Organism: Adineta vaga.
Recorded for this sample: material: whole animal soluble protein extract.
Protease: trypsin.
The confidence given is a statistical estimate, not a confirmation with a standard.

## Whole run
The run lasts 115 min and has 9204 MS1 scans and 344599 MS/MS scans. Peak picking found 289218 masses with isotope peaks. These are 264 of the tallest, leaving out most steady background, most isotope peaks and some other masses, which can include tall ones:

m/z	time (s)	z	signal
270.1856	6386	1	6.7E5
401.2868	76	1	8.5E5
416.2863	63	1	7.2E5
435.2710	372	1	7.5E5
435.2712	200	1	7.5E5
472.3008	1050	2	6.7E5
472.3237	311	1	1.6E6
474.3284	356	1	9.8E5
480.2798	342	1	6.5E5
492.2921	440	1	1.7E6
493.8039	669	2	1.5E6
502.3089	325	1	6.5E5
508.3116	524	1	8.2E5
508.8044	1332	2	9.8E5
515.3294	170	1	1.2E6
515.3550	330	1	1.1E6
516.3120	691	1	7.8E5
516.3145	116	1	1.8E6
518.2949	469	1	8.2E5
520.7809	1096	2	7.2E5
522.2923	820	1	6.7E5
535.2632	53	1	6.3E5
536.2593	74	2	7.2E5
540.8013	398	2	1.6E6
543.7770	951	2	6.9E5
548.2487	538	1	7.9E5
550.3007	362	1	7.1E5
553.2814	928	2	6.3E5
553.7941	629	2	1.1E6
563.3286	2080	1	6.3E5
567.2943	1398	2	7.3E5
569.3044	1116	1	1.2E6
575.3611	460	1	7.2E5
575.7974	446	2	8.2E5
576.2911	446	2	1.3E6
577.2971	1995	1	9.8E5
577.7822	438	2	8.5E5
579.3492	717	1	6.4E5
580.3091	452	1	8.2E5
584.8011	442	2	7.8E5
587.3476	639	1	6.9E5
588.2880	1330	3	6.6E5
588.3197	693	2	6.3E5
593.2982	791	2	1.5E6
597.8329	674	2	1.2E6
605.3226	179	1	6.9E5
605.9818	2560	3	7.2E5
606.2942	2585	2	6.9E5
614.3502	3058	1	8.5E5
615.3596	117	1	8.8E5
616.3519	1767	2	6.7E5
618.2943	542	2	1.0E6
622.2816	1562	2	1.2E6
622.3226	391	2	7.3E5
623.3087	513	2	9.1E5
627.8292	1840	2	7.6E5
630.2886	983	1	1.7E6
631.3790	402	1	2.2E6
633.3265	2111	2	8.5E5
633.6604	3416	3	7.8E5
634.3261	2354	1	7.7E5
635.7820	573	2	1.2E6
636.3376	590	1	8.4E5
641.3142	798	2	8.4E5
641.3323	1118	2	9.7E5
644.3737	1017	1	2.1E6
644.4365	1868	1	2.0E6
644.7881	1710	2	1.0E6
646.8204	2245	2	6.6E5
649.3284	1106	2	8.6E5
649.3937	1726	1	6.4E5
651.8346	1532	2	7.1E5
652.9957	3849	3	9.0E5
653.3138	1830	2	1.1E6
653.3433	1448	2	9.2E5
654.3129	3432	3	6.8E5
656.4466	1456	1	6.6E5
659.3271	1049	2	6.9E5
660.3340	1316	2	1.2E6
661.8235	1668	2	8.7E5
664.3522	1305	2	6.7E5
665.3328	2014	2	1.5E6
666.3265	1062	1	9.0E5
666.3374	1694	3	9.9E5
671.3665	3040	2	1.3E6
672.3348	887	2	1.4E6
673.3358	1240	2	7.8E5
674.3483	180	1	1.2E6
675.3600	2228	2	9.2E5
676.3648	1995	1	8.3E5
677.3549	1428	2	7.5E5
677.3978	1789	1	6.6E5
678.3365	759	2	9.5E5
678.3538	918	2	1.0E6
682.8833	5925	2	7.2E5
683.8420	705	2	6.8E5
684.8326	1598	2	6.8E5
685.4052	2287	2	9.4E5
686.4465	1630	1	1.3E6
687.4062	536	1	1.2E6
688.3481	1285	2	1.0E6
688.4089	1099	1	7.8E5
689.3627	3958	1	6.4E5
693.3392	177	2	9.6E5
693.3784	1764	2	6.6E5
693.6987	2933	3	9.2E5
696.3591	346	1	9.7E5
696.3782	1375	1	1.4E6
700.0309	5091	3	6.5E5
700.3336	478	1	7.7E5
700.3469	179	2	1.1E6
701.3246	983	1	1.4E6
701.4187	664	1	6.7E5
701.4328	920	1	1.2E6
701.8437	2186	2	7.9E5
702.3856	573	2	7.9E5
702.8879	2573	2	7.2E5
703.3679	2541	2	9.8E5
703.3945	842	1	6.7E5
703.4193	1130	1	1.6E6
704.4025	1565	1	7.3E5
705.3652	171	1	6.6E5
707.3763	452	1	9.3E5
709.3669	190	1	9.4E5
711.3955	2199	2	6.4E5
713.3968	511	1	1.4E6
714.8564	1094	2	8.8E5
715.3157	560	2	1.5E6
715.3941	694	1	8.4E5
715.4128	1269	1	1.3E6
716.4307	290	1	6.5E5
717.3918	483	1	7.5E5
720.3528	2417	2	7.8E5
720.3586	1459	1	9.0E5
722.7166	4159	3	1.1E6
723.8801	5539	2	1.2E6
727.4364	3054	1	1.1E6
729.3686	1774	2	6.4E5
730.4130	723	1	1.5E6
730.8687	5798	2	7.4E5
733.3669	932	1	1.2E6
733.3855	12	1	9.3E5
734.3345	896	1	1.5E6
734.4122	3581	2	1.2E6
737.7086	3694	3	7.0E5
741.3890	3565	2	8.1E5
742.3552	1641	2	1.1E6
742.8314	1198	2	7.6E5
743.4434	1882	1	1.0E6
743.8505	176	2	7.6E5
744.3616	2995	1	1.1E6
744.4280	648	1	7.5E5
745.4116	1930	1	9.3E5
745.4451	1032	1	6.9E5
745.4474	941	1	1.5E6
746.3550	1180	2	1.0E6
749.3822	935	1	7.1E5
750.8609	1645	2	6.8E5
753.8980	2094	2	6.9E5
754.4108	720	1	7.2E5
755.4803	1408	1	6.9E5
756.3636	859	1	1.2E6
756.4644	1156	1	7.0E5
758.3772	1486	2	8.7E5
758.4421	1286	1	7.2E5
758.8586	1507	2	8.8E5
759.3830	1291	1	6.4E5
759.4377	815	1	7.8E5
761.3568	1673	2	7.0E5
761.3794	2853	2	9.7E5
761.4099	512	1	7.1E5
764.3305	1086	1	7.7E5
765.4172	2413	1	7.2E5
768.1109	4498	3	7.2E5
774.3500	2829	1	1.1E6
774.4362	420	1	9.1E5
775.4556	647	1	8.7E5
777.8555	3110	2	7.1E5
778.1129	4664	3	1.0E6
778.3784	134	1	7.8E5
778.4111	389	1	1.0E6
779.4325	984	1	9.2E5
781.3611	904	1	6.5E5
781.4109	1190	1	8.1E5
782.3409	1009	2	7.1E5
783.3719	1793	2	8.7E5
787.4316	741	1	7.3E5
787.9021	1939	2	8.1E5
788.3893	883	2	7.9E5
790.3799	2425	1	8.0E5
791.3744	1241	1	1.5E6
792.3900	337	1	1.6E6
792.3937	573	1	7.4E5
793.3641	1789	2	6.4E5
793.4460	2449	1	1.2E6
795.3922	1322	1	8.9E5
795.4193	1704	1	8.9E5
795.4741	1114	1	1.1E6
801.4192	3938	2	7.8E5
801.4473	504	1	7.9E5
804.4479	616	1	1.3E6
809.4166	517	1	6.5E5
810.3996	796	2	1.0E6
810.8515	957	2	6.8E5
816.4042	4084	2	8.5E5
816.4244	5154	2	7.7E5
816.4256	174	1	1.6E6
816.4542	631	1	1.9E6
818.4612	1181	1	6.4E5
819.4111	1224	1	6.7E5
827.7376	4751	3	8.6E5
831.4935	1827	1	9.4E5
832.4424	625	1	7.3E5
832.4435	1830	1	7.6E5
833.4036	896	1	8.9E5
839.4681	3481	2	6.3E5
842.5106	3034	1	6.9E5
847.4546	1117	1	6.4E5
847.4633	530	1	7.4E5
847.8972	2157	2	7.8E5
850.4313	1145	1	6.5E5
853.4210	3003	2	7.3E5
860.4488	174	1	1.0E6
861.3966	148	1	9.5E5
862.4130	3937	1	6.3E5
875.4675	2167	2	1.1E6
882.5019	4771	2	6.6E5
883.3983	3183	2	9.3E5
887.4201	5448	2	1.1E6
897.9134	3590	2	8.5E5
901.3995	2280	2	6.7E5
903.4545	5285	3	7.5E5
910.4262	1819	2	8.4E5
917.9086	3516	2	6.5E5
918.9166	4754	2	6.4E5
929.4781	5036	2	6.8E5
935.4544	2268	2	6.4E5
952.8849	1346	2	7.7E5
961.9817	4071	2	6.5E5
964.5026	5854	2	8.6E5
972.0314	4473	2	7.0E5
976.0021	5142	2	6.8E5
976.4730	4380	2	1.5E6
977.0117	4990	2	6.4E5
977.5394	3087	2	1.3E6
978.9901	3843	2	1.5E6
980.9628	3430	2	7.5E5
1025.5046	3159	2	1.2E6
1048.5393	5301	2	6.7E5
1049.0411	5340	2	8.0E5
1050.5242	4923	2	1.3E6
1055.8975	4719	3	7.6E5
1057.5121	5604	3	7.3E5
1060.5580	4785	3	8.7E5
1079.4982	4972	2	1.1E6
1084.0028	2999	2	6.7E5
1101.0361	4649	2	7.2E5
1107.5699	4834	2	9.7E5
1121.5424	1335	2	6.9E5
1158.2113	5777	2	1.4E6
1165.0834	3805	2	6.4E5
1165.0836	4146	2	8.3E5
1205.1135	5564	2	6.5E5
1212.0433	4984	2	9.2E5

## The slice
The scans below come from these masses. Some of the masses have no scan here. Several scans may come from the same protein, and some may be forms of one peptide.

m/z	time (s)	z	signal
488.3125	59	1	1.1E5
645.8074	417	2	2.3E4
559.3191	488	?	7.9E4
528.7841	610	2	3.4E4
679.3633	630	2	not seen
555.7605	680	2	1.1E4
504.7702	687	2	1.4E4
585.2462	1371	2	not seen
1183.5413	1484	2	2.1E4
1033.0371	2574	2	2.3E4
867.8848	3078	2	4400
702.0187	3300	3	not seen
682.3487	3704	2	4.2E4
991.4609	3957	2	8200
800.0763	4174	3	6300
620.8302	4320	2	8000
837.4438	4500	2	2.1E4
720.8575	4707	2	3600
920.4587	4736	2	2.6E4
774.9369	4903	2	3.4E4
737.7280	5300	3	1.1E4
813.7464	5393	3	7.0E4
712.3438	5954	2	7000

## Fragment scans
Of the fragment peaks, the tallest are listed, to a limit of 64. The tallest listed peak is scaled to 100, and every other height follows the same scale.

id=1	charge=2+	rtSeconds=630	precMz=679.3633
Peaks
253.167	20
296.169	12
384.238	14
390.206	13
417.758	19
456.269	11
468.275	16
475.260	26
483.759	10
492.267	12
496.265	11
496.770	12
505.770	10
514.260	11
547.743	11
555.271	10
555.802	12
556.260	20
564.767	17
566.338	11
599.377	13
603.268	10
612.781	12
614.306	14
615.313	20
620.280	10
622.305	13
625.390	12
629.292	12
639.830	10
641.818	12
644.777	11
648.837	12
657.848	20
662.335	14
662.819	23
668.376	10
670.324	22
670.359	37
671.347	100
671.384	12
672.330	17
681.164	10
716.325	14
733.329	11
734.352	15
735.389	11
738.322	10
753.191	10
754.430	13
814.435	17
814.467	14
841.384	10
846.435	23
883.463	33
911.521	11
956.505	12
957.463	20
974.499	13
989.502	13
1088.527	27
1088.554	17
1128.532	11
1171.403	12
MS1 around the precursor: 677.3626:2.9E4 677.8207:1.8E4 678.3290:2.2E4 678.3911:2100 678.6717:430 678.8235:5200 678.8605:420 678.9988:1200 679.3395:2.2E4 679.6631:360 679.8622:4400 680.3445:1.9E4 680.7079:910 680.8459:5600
Putative peptide: LRNQLEEAQTR
Probability correct: 0.99
Competing matches: none
Protein: a variant or close relative of BTB domain-containing protein (EDS130_LOCUS44626, A0A815V9A5, Adineta ricciae)
Interpreted peaks:
* 670.359 = parent-H2O²⁺
* 883.463 = b7
* 1088.527 = y9
* 475.260 = y4
* 846.435 = y7
* 253.167 = b2-NH3
* 957.463 = y8-NH3
* 384.238 = b3
* 716.325 = y6-NH3
* 614.306 = y10-NH3²⁺
* 754.430 = b6
* 974.499 = y8
* 625.390 = b5

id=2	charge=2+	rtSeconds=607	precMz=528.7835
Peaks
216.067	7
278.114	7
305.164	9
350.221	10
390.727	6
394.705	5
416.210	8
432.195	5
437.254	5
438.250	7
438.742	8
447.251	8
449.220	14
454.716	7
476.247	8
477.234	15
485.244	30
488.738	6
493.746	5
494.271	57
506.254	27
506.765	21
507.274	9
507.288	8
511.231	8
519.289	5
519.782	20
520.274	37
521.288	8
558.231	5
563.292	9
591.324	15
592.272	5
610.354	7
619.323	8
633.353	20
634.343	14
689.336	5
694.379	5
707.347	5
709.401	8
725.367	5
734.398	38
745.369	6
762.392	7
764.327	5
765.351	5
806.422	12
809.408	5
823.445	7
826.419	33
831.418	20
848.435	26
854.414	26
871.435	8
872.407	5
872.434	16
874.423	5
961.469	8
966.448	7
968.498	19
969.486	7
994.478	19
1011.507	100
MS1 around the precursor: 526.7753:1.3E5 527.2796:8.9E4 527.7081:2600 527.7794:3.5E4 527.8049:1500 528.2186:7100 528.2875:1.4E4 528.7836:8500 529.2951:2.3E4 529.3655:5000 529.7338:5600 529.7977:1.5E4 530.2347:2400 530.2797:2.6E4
Putative peptide: unknown

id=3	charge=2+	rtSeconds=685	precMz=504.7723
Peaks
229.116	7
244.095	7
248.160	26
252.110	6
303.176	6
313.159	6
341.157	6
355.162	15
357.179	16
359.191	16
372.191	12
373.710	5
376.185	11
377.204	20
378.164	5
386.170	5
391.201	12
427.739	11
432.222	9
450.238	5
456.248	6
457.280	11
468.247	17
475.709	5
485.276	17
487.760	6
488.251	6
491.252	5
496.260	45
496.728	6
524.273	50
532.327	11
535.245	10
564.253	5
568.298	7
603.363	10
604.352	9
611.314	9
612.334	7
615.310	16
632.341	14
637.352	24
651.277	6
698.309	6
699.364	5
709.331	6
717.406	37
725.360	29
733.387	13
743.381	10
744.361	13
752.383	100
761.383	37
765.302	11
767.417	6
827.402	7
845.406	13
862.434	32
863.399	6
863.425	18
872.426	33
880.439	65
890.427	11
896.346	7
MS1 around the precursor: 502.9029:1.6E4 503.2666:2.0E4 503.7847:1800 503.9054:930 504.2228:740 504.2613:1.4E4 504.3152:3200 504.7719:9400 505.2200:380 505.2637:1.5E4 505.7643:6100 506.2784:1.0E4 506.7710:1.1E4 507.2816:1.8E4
Putative peptide: KQDIFETK
Probability correct: 0.99
Competing matches: none
Protein: Poly [ADP-ribose] polymerase (XAT740_LOCUS21587, A0A814TJ17, Adineta ricciae)
Interpreted peaks:
* 752.383 = y6
* 880.439 = y7
* 524.273 = y4
* 496.260 = parent-NH3²⁺
* 761.383 = b6
* 862.434 = b7
* 248.160 = y2
* 637.352 = y5
* 377.204 = y3
* 863.425 = y7-NH3
* 468.247 = b4-NH3
* 485.276 = b4
* 359.191 = y3-H2O
* 357.179 = int(QDI)
* 615.310 = b5-NH3
* 355.162 = b3-NH3
* 632.341 = b5
* 733.387 = a6
* 744.361 = b6-NH3
* 845.406 = b7-NH3
* 372.191 = b3
* 457.280 = a4
* 376.185 = int(DIF)
* 743.381 = b6-H2O
* 244.095 = int(QD)
* 378.164 = int(FET)
* 491.252 = int(IFET)

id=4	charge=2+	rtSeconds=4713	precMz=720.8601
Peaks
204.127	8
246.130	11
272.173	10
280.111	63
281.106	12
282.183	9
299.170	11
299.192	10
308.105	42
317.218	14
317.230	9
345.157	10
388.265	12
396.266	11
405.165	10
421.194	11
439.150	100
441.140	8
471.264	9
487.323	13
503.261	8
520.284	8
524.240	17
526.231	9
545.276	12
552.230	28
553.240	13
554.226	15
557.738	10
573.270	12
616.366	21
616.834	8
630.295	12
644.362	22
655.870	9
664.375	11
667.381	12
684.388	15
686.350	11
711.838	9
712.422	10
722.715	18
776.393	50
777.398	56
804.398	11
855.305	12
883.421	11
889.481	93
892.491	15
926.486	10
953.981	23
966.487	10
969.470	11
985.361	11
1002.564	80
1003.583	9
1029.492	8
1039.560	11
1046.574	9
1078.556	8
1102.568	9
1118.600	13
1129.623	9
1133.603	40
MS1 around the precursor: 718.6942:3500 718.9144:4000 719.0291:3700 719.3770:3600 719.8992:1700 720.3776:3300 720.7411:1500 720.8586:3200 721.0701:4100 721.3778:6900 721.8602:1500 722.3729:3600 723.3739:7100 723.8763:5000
Putative peptide: C(+57.02)FMLLC(+57.02)EVALGK
Probability correct: 0.80
Competing matches: C(+57.02)FMILC(+57.02)EVALGK 0.15
I/L variants: identical fragment masses.
Protein: Poly [ADP-ribose] polymerase (XAT740_LOCUS21587, A0A814TJ17, Adineta ricciae)
Interpreted peaks under the best match:
* 439.150 = b3
* 889.481 = y8
* 1002.564 = y9
* 280.111 = a2
* 776.393 = y7
* 308.105 = b2
* 1133.603 = y10
* 552.230 = b4
* 616.366 = y6
* 317.218 = y3
* 487.323 = y5

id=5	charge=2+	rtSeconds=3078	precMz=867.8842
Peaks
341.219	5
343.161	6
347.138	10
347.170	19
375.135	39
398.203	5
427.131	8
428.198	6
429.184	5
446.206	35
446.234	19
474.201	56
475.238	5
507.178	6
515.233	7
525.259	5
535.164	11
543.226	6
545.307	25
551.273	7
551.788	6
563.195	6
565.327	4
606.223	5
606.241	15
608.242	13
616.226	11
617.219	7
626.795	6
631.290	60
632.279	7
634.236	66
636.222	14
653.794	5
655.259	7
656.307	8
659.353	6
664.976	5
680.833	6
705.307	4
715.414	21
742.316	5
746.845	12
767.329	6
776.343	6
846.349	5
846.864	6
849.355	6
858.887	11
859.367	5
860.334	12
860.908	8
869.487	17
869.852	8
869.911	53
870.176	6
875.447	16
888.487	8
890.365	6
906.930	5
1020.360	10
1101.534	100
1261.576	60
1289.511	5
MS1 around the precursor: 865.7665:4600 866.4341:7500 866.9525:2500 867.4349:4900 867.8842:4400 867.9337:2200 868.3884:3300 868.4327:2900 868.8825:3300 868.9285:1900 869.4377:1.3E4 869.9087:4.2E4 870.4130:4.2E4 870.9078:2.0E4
Putative peptide: AGDMVC(+57.02)PEC(+57.02)GLVVGDR
Probability correct: 0.99
Competing matches: none
Protein: Transcription initiation factor IIB (EDS130_LOCUS3169, A0A813QJ85, Adineta ricciae)
Interpreted peaks:
* 1101.534 = y10
* 634.236 = b6
* 1261.576 = y11
* 631.290 = y11²⁺
* 474.201 = b5
* 375.135 = b4
* 446.206 = a5
* 545.307 = y5
* 715.414 = y7
* 446.234 = y4
* 347.170 = y3
* 875.447 = y8
* 606.241 = a6
* 860.334 = b8
* 616.226 = b6-H2O
* 858.887 = parent-H2O²⁺
* 1020.360 = b9
* 347.138 = a4
* 656.307 = int(PEC(+57.02)GLV)
* 551.273 = y10²⁺
* 680.833 = y12²⁺
* 859.367 = parent-NH3²⁺

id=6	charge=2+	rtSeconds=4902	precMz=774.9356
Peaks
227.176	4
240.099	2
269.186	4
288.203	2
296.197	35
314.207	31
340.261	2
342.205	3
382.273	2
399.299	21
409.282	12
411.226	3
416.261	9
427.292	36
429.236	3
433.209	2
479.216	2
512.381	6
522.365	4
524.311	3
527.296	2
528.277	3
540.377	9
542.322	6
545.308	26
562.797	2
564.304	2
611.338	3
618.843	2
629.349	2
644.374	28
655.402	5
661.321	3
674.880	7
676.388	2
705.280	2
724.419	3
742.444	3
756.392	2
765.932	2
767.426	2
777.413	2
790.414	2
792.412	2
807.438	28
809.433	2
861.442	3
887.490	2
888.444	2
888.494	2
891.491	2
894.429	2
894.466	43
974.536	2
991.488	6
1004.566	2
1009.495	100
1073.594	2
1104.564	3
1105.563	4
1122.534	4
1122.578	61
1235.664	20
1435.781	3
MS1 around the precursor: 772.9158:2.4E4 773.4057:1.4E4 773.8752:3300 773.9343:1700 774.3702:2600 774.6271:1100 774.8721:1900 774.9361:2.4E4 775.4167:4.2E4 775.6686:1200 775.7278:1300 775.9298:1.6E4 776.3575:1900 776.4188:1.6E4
Putative peptide: LSILIDSYVEQLR
Probability correct: 0.99
Competing matches: none
Protein: BTB domain-containing protein (EDS130_LOCUS44626, A0A815V9A5, Adineta ricciae)
Interpreted peaks:
* 1009.495 = y8
* 1122.578 = y9
* 894.466 = y7
* 427.292 = b4
* 296.197 = b3-H2O
* 314.207 = b3
* 644.374 = y5
* 807.438 = y6
* 545.308 = y4
* 399.299 = a4
* 1235.664 = y10
* 409.282 = b4-H2O
* 540.377 = b5
* 416.261 = y3
* 674.880 = y11²⁺
* 512.381 = a5
* 991.488 = y8-H2O
* 655.402 = b6
* 1105.563 = y9-NH3
* 227.176 = int(IL)
* 522.365 = b5-H2O
* 1435.781 = y12
* 528.277 = y4-NH3
* 429.236 = int(LIDS)
* 342.205 = int(LID)
* 724.419 = b7-H2O
* 1104.564 = y9-H2O
* 1004.566 = b9
* 340.261 = int(ILI)
* 527.296 = y4-H2O
* 765.932 = parent-H2O²⁺
* 288.203 = y2
* 790.414 = y6-NH3
* 888.494 = b8-H2O+i
* 479.216 = int(IDSY)
* 887.490 = b8-H2O

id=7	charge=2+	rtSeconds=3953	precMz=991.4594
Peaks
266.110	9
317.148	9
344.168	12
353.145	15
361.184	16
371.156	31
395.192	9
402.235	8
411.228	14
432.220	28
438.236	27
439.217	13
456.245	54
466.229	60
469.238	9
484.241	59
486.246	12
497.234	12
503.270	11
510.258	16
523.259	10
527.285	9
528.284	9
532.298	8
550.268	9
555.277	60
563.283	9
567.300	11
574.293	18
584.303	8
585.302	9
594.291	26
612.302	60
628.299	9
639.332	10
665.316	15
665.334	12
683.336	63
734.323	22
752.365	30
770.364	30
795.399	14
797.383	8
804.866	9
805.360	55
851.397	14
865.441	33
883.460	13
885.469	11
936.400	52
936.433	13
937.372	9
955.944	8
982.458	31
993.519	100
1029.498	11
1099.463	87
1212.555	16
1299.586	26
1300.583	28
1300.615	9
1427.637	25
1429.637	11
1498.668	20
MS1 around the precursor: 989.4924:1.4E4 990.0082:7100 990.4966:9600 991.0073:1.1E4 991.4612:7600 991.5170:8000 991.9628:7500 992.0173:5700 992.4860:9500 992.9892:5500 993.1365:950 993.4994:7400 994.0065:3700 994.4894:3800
Putative peptide: APDSIAGASIYMAC(+57.02)AAAGER
Probability correct: 0.99
Competing matches: none
Protein: Transcription initiation factor IIB (EDS130_LOCUS3169, A0A813QJ85, Adineta ricciae)
Interpreted peaks:
* 1099.463 = y10
* 683.336 = b8
* 612.302 = b7
* 555.277 = b6
* 466.229 = b5-H2O
* 484.241 = b5
* 805.360 = y8
* 456.245 = a5
* 936.400 = y9
* 865.441 = b10-H2O
* 982.458 = parent-H2O²⁺
* 371.156 = b4
* 752.365 = b9-H2O
* 770.364 = b9
* 432.220 = y4
* 1300.583 = y12+i
* 594.291 = b7-H2O
* 1299.586 = y12
* 1427.637 = y14
* 734.323 = y7
* 1498.668 = y15
* 574.293 = y6
* 361.184 = y3
* 1212.555 = y11
* 353.145 = b4-H2O
* 883.460 = b10
* 665.334 = b8-H2O
* 266.110 = b3-H2O
* 527.285 = a6
* 584.303 = a7
* 797.383 = y16-H2O²⁺
* 955.944 = y19²⁺

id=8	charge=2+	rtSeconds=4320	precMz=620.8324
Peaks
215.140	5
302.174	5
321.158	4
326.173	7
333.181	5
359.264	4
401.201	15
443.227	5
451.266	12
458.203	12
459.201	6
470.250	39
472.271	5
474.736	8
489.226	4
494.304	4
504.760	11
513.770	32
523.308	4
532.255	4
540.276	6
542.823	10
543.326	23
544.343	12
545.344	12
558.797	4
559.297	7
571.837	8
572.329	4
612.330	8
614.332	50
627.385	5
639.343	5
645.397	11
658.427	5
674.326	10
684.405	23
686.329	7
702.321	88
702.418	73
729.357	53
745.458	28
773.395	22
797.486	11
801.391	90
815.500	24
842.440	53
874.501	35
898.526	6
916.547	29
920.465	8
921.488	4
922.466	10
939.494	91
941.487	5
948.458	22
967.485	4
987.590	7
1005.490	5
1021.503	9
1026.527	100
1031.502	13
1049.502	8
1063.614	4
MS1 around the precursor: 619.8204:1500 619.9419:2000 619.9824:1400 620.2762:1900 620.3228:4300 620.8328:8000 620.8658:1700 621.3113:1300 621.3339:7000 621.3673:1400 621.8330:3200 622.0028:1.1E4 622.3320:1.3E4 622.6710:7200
Putative peptide: TISPLDYLYR
Probability correct: 0.99
Competing matches: none
Protein: Poly [ADP-ribose] polymerase (XAT740_LOCUS21587, A0A814TJ17, Adineta ricciae)
Interpreted peaks:
* 1026.527 = y8
* 939.494 = y7
* 729.357 = y5
* 842.440 = y6
* 614.332 = y4
* 470.250 = y7²⁺
* 513.770 = y8²⁺
* 451.266 = y3
* 504.760 = y8-H2O²⁺
* 922.466 = y7-NH3
* 326.173 = int(PLD)
* 302.174 = b3
* 215.140 = b2
* 321.158 = y2-NH3
* 921.488 = y7-H2O

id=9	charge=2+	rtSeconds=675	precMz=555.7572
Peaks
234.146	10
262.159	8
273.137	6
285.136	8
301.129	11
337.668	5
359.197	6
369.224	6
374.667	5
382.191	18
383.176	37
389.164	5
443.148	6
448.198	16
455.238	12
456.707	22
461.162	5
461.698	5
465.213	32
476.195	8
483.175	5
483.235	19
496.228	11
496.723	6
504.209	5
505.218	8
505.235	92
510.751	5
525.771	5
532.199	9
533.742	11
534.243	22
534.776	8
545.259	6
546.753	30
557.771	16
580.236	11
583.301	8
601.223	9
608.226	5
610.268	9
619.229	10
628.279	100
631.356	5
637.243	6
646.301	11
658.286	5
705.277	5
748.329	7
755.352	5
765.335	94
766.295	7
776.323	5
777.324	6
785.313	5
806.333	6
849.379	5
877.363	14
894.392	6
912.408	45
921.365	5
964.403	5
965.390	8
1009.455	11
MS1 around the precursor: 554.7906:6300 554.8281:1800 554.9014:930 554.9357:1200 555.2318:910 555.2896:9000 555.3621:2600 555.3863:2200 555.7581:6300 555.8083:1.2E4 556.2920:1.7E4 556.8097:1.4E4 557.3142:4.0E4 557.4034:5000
Putative peptide: TPFHYC(+57.02)ASK
Probability correct: 0.99
Competing matches: none
Protein: Poly [ADP-ribose] polymerase (XAT740_LOCUS21587, A0A814TJ17, Adineta ricciae)
Interpreted peaks:
* 628.279 = y5
* 765.335 = y6
* 505.235 = y8²⁺
* 912.408 = y7
* 383.176 = y6²⁺
* 465.213 = y4
* 546.753 = parent-H2O²⁺
* 456.707 = y7²⁺
* 483.235 = b4
* 382.191 = int(PFH)
* 448.198 = y7-NH3²⁺
* 877.363 = b7
* 646.301 = b5
* 301.129 = int(HY)
* 496.228 = y8-H2O²⁺
* 1009.455 = y8
* 234.146 = y2
* 532.199 = int(HYC(+57.02)A)
* 610.268 = y5-H2O
* 285.136 = int(FH)
* 806.333 = b6
* 894.392 = y7-H2O
* 273.137 = int(HY-CO)
* 496.723 = y8-NH3²⁺
* 776.323 = int(PFHYC(+57.02)A)
* 849.379 = a7
* 964.403 = b8
* 461.162 = int(HYC(+57.02))

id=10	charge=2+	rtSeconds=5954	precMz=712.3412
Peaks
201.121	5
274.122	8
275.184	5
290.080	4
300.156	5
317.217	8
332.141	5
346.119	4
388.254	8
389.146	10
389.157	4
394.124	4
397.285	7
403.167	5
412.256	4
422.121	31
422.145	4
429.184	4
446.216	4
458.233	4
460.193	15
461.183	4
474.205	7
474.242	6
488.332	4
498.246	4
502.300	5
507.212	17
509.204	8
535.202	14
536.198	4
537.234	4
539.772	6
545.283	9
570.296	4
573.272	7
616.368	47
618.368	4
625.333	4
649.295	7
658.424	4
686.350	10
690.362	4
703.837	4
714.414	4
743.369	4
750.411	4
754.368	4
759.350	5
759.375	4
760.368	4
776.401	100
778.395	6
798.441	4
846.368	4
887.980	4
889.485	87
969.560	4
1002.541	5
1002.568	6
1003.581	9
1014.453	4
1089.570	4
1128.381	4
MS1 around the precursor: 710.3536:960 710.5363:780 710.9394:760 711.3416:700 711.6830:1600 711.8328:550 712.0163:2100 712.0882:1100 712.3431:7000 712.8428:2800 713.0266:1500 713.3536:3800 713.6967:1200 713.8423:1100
Putative peptide: C(+39.99)FMLLC(+57.02)EVALGK
Probability correct: 0.70
Competing matches: another sequence or form 0.30
Protein: Poly [ADP-ribose] polymerase (XAT740_LOCUS21587, A0A814TJ17, Adineta ricciae), if the peptide is right
Interpreted peaks:
* 776.401 = y7
* 889.485 = y8
* 616.368 = y6
* 422.121 = b3
* 507.212 = a4
* 535.202 = b4
* 274.122 = int(LC(+57.02))
* 388.254 = y4
* 317.217 = y3
* 1002.568 = y9
* 403.167 = int(LC(+57.02)E)
* 300.156 = int(EVA)
* 703.837 = parent-NH3²⁺
* 759.375 = y7-NH3
* 394.124 = a3
* 290.080 = int(C(+57.02)E)

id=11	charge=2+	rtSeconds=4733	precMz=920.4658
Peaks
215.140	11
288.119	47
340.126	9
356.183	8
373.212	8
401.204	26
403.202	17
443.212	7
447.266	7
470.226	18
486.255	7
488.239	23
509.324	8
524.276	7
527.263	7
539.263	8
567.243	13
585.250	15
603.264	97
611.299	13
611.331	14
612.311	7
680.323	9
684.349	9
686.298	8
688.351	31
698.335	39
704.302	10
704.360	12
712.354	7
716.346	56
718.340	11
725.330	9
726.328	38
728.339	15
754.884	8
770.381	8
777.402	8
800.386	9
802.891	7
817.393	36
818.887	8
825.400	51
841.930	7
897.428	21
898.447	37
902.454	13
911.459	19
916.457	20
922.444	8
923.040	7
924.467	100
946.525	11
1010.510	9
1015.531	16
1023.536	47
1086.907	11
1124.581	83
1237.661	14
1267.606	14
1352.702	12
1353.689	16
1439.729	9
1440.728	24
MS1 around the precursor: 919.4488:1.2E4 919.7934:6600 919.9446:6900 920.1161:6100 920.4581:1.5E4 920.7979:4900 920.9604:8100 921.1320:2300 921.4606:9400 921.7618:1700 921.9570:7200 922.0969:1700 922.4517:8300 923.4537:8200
Putative peptide: TGELSN(+0.98)ITVVVDSTEFK
Probability correct: 0.99
Competing matches: none
Protein: BTB domain-containing protein (EDS130_LOCUS44626, A0A815V9A5, Adineta ricciae)
Interpreted peaks:
* 924.467 = y8
* 603.264 = b6
* 1124.581 = y10
* 716.346 = b7
* 825.400 = y7
* 288.119 = b3
* 1023.536 = y9
* 698.335 = b7-H2O
* 726.328 = y6
* 898.447 = b9-H2O
* 817.393 = b8
* 688.351 = a7
* 401.204 = b4
* 488.239 = b5
* 916.457 = b9
* 911.459 = parent-H2O²⁺
* 470.226 = b5-H2O
* 1015.531 = b10
* 585.250 = b6-H2O
* 1237.661 = y11
* 611.299 = y5
* 1352.702 = y12
* 215.140 = int(IT)
* 1439.729 = y13
* 524.276 = y4

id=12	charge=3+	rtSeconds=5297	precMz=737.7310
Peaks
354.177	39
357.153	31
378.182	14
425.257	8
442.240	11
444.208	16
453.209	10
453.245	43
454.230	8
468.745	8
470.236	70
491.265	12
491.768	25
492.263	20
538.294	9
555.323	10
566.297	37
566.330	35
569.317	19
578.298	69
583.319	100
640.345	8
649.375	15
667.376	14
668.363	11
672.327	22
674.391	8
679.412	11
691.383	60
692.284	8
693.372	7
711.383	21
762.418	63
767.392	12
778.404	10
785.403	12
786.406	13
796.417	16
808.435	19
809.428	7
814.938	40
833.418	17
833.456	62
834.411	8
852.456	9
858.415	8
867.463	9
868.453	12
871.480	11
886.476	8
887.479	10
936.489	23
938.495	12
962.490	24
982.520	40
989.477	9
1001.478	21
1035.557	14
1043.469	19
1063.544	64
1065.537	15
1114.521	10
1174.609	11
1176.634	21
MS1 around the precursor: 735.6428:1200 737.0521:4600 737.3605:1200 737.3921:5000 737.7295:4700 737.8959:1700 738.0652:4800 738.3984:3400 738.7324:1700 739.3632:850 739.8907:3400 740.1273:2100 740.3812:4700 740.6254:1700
Putative peptide: NNQLIPQQVITEAALSLC(+57.02)AK
Probability correct: 0.99
Competing matches: none
Protein: BTB domain-containing protein (EDS130_LOCUS44626, A0A815V9A5, Adineta ricciae)
Interpreted peaks:
* 583.319 = b5
* 470.236 = b4
* 578.298 = y5
* 1063.544 = y10
* 762.418 = y7
* 833.456 = y8
* 691.383 = y6
* 453.245 = int(PQQV)
* 814.938 = y15²⁺
* 354.177 = int(PQQ)
* 566.297 = b5-NH3
* 566.330 = int(PQQVI)
* 357.153 = b3
* 962.490 = y9
* 936.489 = b8
* 1176.634 = y11
* 808.435 = b7
* 667.376 = int(PQQVIT)
* 1035.557 = b9
* 378.182 = y3
* 491.265 = y4
* 442.240 = a4
* 871.480 = y16²⁺
* 555.323 = a5
* 453.209 = b4-NH3
* 693.372 = y13-H2O²⁺

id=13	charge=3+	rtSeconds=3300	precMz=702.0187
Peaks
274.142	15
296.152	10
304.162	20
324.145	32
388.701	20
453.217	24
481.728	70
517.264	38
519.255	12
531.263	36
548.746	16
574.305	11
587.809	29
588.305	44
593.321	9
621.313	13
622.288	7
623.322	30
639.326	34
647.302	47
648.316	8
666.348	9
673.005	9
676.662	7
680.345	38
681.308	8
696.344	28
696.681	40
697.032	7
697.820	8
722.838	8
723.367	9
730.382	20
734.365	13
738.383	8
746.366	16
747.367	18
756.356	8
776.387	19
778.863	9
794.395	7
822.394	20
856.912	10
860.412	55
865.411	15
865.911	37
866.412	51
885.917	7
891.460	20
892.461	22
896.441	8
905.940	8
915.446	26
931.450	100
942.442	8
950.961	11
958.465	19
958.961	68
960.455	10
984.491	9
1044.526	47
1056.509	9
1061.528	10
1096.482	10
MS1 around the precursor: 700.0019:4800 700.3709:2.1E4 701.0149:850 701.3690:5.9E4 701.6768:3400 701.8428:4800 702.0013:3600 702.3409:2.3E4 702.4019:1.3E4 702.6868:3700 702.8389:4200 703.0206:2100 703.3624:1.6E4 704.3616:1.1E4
Putative peptide: YRRDNVQGTVVAGGNGNGNR
Probability correct: 0.20
Competing matches: QLAC(+57.02)RFHPEAVLVEDYR with an M+1 precursor 0.10; another sequence or form 0.70
Another sequence also explains some of the peaks.
Interpreted peaks under the best match:
* 696.681 = parent-NH3³⁺+i
* 696.344 = parent-NH3³⁺
* 915.446 = y10
* 296.152 = b4²⁺
* 794.395 = b15²⁺

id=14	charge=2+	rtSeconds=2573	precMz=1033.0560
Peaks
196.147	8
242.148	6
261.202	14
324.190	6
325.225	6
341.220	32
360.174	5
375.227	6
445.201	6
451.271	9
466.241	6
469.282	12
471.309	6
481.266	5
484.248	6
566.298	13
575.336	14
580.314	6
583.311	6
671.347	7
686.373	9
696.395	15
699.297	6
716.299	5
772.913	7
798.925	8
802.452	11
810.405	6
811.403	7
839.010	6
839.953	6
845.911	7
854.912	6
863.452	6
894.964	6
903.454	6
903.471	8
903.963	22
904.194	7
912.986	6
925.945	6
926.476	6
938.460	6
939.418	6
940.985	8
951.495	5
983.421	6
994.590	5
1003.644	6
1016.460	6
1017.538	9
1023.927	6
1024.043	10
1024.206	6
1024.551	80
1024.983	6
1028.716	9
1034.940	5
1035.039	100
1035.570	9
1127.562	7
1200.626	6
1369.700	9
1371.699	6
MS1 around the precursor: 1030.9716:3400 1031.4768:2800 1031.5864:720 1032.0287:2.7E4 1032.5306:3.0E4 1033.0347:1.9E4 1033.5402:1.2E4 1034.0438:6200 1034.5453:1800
Putative peptide: QIVQNLPNSNRPESIDIK
Probability correct: 0.90
Competing matches: none
Protein: Transcription initiation factor IIB (EDS130_LOCUS3169, A0A813QJ85, Adineta ricciae)
Interpreted peaks:
* 1024.551 = parent-NH3²⁺
* 341.220 = b3
* 903.963 = y16-NH3²⁺
* 696.395 = b6
* 575.336 = y5
* 566.298 = b5-NH3
* 469.282 = b4
* 1024.043 = parent-H2O²⁺
* 686.373 = y6-H2O
* 451.271 = b4-H2O
* 1369.700 = y12
* 903.471 = y16-H2O²⁺
* 798.925 = y14²⁺
* 375.227 = y3
* 242.148 = b2
* 894.964 = b16-NH3²⁺
* 583.311 = b5
* 903.454 = b16²⁺
* 324.190 = b3-NH3
* 951.495 = b17-NH3²⁺

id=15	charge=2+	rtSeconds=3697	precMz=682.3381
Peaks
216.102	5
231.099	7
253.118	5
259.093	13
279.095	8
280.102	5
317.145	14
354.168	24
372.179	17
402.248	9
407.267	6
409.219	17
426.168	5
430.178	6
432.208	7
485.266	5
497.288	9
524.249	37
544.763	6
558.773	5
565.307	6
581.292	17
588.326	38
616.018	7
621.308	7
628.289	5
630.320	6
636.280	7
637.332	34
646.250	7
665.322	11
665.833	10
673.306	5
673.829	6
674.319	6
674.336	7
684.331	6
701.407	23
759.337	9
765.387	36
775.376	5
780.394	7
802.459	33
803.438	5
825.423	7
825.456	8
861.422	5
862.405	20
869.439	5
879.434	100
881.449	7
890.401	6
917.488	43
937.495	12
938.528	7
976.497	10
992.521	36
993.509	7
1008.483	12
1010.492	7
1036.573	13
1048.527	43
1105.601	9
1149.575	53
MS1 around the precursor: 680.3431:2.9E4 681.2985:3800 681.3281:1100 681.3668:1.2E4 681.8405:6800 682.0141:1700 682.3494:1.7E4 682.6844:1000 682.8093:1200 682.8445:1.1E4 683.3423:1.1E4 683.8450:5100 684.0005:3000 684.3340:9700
Putative peptide: EELLNQIDFSR
Probability correct: 0.90
Competing matches: none
Protein: BTB domain-containing protein (EDS130_LOCUS44626, A0A815V9A5, Adineta ricciae)
Interpreted peaks:
* 879.434 = y7
* 524.249 = y4
* 765.387 = y6
* 992.521 = y8
* 637.332 = y5
* 354.168 = b3-H2O
* 862.405 = y7-NH3
* 372.179 = b3
* 409.219 = y3
* 581.292 = b5-H2O
* 259.093 = b2
* 1105.601 = y9
* 231.099 = a2
* 674.336 = parent-NH3²⁺+i
* 673.829 = parent-NH3²⁺
* 485.266 = b4
* 861.422 = y7-H2O
Probably mixed in: SQTMDTLWNLR/2 at m/z 682.84, with b3 317.145, y3 402.248, y4 588.326, y5 701.407, y6 802.459, y7 917.488, y8 1048.527, y9 1149.575

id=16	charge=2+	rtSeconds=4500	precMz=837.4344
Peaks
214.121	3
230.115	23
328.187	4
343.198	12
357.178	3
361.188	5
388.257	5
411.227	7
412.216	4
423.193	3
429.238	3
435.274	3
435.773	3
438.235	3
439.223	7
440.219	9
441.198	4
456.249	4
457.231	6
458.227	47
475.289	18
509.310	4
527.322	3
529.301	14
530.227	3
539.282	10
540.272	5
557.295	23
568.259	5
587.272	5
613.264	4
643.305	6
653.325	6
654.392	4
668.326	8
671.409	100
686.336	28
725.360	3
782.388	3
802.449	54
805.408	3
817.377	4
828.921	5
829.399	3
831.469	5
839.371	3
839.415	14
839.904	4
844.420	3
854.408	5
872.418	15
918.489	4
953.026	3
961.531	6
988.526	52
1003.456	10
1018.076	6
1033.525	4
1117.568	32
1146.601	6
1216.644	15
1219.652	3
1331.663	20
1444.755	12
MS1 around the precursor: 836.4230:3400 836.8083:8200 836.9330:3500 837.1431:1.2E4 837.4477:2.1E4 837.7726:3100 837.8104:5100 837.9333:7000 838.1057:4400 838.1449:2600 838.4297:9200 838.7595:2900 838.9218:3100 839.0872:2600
Putative peptide: TQLDVEWMPVSQLK
Probability correct: 0.99
Competing matches: none
Protein: Poly [ADP-ribose] polymerase (XAT740_LOCUS21587, A0A814TJ17, Adineta ricciae)
Interpreted peaks:
* 671.409 = y6
* 802.449 = y7
* 988.526 = y8
* 458.227 = b4
* 1117.568 = y9
* 686.336 = b6
* 557.295 = b5
* 230.115 = b2
* 1331.663 = y11
* 475.289 = y4
* 872.418 = b7
* 1216.644 = y10
* 529.301 = a5
* 1444.755 = y12
* 343.198 = b3
* 539.282 = b5-H2O
* 1003.456 = b8
* 440.219 = b4-H2O
* 668.326 = b6-H2O
* 457.231 = int(LDVE)
* 540.272 = b5-NH3
* 854.408 = b7-H2O
* 388.257 = y3
* 828.921 = parent-NH3²⁺
* 328.187 = int(LDV)
* 441.198 = b4-NH3
* 456.249 = int(QLDV)
* 530.227 = int(DVEW)
* 357.178 = int(QLD)
* 844.420 = a7

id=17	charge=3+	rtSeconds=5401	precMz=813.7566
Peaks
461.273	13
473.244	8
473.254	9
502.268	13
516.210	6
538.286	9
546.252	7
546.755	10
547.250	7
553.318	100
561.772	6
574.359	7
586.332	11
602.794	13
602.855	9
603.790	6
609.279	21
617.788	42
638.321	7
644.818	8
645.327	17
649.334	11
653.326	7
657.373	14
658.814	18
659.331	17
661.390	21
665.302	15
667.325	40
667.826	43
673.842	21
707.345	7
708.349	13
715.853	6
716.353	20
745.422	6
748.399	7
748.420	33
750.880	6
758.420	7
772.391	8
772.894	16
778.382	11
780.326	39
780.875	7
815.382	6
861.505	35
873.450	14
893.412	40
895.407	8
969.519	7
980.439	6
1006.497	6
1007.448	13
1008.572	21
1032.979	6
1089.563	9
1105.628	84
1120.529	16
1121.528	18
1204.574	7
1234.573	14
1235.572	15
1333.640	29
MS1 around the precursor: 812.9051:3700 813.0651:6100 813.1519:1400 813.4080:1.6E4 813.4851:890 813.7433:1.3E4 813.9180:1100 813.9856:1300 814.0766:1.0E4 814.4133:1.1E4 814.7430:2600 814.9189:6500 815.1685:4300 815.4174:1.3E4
Putative peptide: KEPFFEDNLS(+27.99)VPFISSIVQSK
Probability correct: 0.90
Competing matches: none
Protein: Poly [ADP-ribose] polymerase (XAT740_LOCUS21587, A0A814TJ17, Adineta ricciae)
Interpreted peaks:
* 553.318 = y10²⁺
* 1105.628 = y10
* 667.826 = b11²⁺
* 893.412 = b7
* 861.505 = y8
* 748.420 = y7
* 609.279 = b10-H2O²⁺
* 1008.572 = y9
* 661.390 = y6
* 716.353 = b12²⁺
* 1121.528 = b9+i
* 658.814 = b11-H2O²⁺
* 1120.529 = b9
* 1235.572 = b10
* 502.268 = b4
* 461.273 = y4
* 1007.448 = b8
* 649.334 = b5
* 778.382 = b6
* 602.855 = y11²⁺
* 707.345 = b12-H2O²⁺
* 574.359 = y5
* 780.875 = b13-H2O²⁺

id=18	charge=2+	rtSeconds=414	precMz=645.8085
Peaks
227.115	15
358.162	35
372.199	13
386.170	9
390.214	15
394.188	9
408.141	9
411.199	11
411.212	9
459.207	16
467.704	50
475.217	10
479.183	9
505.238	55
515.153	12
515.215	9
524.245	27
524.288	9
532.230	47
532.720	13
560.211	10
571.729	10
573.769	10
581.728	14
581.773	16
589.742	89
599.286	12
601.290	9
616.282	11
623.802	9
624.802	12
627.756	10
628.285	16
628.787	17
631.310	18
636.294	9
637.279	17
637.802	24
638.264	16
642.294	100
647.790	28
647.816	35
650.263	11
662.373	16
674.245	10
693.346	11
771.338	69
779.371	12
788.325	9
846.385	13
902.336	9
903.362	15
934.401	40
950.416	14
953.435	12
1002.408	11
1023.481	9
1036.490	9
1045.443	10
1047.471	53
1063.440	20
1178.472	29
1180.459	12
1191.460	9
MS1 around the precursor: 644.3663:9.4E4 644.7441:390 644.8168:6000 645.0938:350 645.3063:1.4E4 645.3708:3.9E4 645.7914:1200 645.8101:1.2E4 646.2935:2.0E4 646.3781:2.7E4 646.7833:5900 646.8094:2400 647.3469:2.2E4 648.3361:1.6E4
Putative peptide: SRPSYTSSSYR
Probability correct: 0.90
Competing matches: none
Protein: BTB domain-containing protein (EDS130_LOCUS44626, A0A815V9A5, Adineta ricciae)
Interpreted peaks:
* 1047.471 = y9
* 524.245 = y9²⁺
* 227.115 = b2-NH3
* 950.416 = y8
* 779.371 = b7
* 953.435 = b9
* 599.286 = y5
* 411.199 = b4-NH3

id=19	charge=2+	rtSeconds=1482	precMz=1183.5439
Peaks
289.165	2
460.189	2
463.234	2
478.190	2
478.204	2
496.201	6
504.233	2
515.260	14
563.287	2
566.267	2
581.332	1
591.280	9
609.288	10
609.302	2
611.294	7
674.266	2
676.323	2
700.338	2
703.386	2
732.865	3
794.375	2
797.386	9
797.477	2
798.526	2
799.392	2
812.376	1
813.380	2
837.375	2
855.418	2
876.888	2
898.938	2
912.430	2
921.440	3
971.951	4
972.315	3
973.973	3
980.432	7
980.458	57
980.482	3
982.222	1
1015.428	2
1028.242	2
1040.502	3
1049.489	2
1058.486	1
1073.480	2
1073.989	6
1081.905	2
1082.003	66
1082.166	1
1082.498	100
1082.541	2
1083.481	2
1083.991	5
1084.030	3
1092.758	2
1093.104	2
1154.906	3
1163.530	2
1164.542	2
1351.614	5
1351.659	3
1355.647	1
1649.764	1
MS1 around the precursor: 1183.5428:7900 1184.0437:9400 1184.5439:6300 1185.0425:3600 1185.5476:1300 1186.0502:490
Putative peptide: no confident match

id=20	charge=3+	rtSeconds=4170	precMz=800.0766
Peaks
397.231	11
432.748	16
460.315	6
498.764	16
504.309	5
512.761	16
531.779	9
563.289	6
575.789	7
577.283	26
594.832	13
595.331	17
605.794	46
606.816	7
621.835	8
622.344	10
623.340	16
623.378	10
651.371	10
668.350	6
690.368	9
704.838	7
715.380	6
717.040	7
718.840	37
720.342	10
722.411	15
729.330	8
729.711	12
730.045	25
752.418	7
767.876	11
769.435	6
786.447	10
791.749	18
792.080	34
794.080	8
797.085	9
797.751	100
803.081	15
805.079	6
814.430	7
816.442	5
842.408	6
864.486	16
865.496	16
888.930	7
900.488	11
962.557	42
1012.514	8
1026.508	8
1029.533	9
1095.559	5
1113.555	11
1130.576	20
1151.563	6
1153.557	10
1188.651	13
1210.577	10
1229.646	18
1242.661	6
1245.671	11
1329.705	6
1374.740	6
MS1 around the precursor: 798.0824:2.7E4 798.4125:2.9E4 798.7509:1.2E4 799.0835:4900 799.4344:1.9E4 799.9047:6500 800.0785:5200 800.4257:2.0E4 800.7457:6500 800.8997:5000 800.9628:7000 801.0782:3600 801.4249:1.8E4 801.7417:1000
Putative peptide: unassigned

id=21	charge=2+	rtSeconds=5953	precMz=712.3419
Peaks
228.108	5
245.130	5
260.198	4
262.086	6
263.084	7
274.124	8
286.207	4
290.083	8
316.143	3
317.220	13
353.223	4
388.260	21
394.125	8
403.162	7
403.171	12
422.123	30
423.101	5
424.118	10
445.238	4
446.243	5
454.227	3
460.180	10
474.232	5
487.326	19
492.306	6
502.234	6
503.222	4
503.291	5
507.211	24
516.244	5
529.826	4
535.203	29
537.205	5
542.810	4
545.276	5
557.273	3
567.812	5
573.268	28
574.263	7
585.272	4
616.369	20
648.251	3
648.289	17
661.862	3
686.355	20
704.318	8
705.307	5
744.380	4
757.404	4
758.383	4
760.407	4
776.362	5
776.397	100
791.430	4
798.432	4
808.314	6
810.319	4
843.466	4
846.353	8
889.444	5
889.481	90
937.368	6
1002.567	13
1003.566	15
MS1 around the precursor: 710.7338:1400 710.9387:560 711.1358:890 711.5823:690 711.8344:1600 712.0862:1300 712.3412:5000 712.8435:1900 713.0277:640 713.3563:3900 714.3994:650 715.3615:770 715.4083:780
Putative peptide: C(+39.99)FMLLC(+57.02)EVALGK
Probability correct: 0.70
Competing matches: another sequence or form 0.30
Protein: Poly [ADP-ribose] polymerase (XAT740_LOCUS21587, A0A814TJ17, Adineta ricciae), if the peptide is right
Interpreted peaks:
* 776.397 = y7
* 889.481 = y8
* 422.123 = b3
* 535.203 = b4
* 507.211 = a4
* 388.260 = y4
* 616.369 = y6
* 487.326 = y5
* 648.289 = b5
* 1003.566 = y9+i
* 1002.567 = y9
* 317.220 = y3
* 274.124 = int(LC(+57.02))
* 394.125 = a3
* 290.083 = int(C(+57.02)E)
* 263.084 = a2
* 937.368 = b7
* 808.314 = b6
* 262.086 = int(C(+57.02)E-CO)
* 502.234 = int(LC(+57.02)EV)
* 245.130 = int(ML)
* 445.238 = y8²⁺
* 758.383 = y7-H2O

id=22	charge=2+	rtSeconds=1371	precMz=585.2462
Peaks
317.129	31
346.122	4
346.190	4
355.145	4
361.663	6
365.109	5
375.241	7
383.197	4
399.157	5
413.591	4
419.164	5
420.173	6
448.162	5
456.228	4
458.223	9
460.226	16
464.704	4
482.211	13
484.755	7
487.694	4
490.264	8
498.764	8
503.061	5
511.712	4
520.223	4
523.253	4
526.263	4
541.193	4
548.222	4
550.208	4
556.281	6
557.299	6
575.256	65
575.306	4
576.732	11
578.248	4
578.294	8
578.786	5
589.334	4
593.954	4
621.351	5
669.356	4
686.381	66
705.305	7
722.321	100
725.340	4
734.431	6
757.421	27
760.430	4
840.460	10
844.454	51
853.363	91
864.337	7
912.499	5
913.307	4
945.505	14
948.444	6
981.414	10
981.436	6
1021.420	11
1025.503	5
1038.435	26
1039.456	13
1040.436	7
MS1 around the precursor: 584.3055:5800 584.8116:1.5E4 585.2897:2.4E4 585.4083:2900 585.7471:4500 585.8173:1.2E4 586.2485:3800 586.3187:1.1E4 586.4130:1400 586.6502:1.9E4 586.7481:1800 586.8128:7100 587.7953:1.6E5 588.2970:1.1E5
Putative peptide: MGQMFDNNGR
Probability correct: 0.99
Competing matches: none
Protein: Poly [ADP-ribose] polymerase (XAT740_LOCUS21587, A0A814TJ17, Adineta ricciae)
Interpreted peaks:
* 722.321 = y6
* 853.363 = y7
* 575.256 = y5
* 317.129 = b3
* 1038.435 = y9
* 460.226 = y4
* 482.211 = y8-H2O²⁺
* 1021.420 = y9-NH3
* 576.732 = parent-NH3²⁺
* 981.414 = y8
* 705.305 = y6-NH3
* 420.173 = a4
* 361.663 = y6²⁺
* 448.162 = b4
* 346.190 = y3

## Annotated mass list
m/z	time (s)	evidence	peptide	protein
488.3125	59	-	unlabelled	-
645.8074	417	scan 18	SRPSYTSSSYR	BTB domain-containing protein (A0A815V9A5)
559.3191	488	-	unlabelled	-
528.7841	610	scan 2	unlabelled	-
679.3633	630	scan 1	LRNQLEEAQTR	a variant or close relative of BTB domain-containing protein (A0A815V9A5)
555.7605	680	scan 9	TPFHYC(+57.02)ASK	Poly [ADP-ribose] polymerase (A0A814TJ17)
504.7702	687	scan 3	KQDIFETK	Poly [ADP-ribose] polymerase (A0A814TJ17)
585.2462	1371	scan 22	MGQMFDNNGR	Poly [ADP-ribose] polymerase (A0A814TJ17)
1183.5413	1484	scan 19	unlabelled	-
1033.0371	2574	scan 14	QIVQNLPNSNRPESIDIK	Transcription initiation factor IIB (A0A813QJ85)
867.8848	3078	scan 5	AGDMVC(+57.02)PEC(+57.02)GLVVGDR	Transcription initiation factor IIB (A0A813QJ85)
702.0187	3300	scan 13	YRRDNVQGTVVAGGNGNGNR (only a guess)	-
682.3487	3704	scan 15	EELLNQIDFSR	BTB domain-containing protein (A0A815V9A5)
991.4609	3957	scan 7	APDSIAGASIYMAC(+57.02)AAAGER	Transcription initiation factor IIB (A0A813QJ85)
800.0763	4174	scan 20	unlabelled	-
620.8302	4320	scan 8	TISPLDYLYR	Poly [ADP-ribose] polymerase (A0A814TJ17)
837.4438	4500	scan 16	TQLDVEWMPVSQLK	Poly [ADP-ribose] polymerase (A0A814TJ17)
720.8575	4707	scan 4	C(+57.02)FMLLC(+57.02)EVALGK (I or L uncertain)	Poly [ADP-ribose] polymerase (A0A814TJ17)
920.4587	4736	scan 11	TGELSN(+0.98)ITVVVDSTEFK	BTB domain-containing protein (A0A815V9A5)
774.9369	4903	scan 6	LSILIDSYVEQLR	BTB domain-containing protein (A0A815V9A5)
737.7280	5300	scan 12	NNQLIPQQVITEAALSLC(+57.02)AK	BTB domain-containing protein (A0A815V9A5)
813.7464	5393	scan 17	KEPFFEDNLS(+27.99)VPFISSIVQSK	Poly [ADP-ribose] polymerase (A0A814TJ17)
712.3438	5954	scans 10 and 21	C(+39.99)FMLLC(+57.02)EVALGK (uncertain)	Poly [ADP-ribose] polymerase (A0A814TJ17), if the peptide is right

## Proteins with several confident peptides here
- Scans 1, 6, 11, 12, 15 and 18: 6 peptides of BTB domain-containing protein (EDS130_LOCUS44626, A0A815V9A5, Adineta ricciae) or of its close relatives.
- Scans 3, 4, 8, 9, 16, 17 and 22: 7 peptides of Poly [ADP-ribose] polymerase (XAT740_LOCUS21587, A0A814TJ17, Adineta ricciae). These scans cover residues 240-247, 388-408, 1066-1084, 2131-2144, 2250-2259 and 2378-2389 of its 2477 residues. Scans 10 and 21 may belong here too.
- Scans 5, 7 and 14: 3 peptides of Transcription initiation factor IIB (EDS130_LOCUS3169, A0A813QJ85, Adineta ricciae). These scans cover residues 24-39, 194-211 and 250-269 of its 317 residues.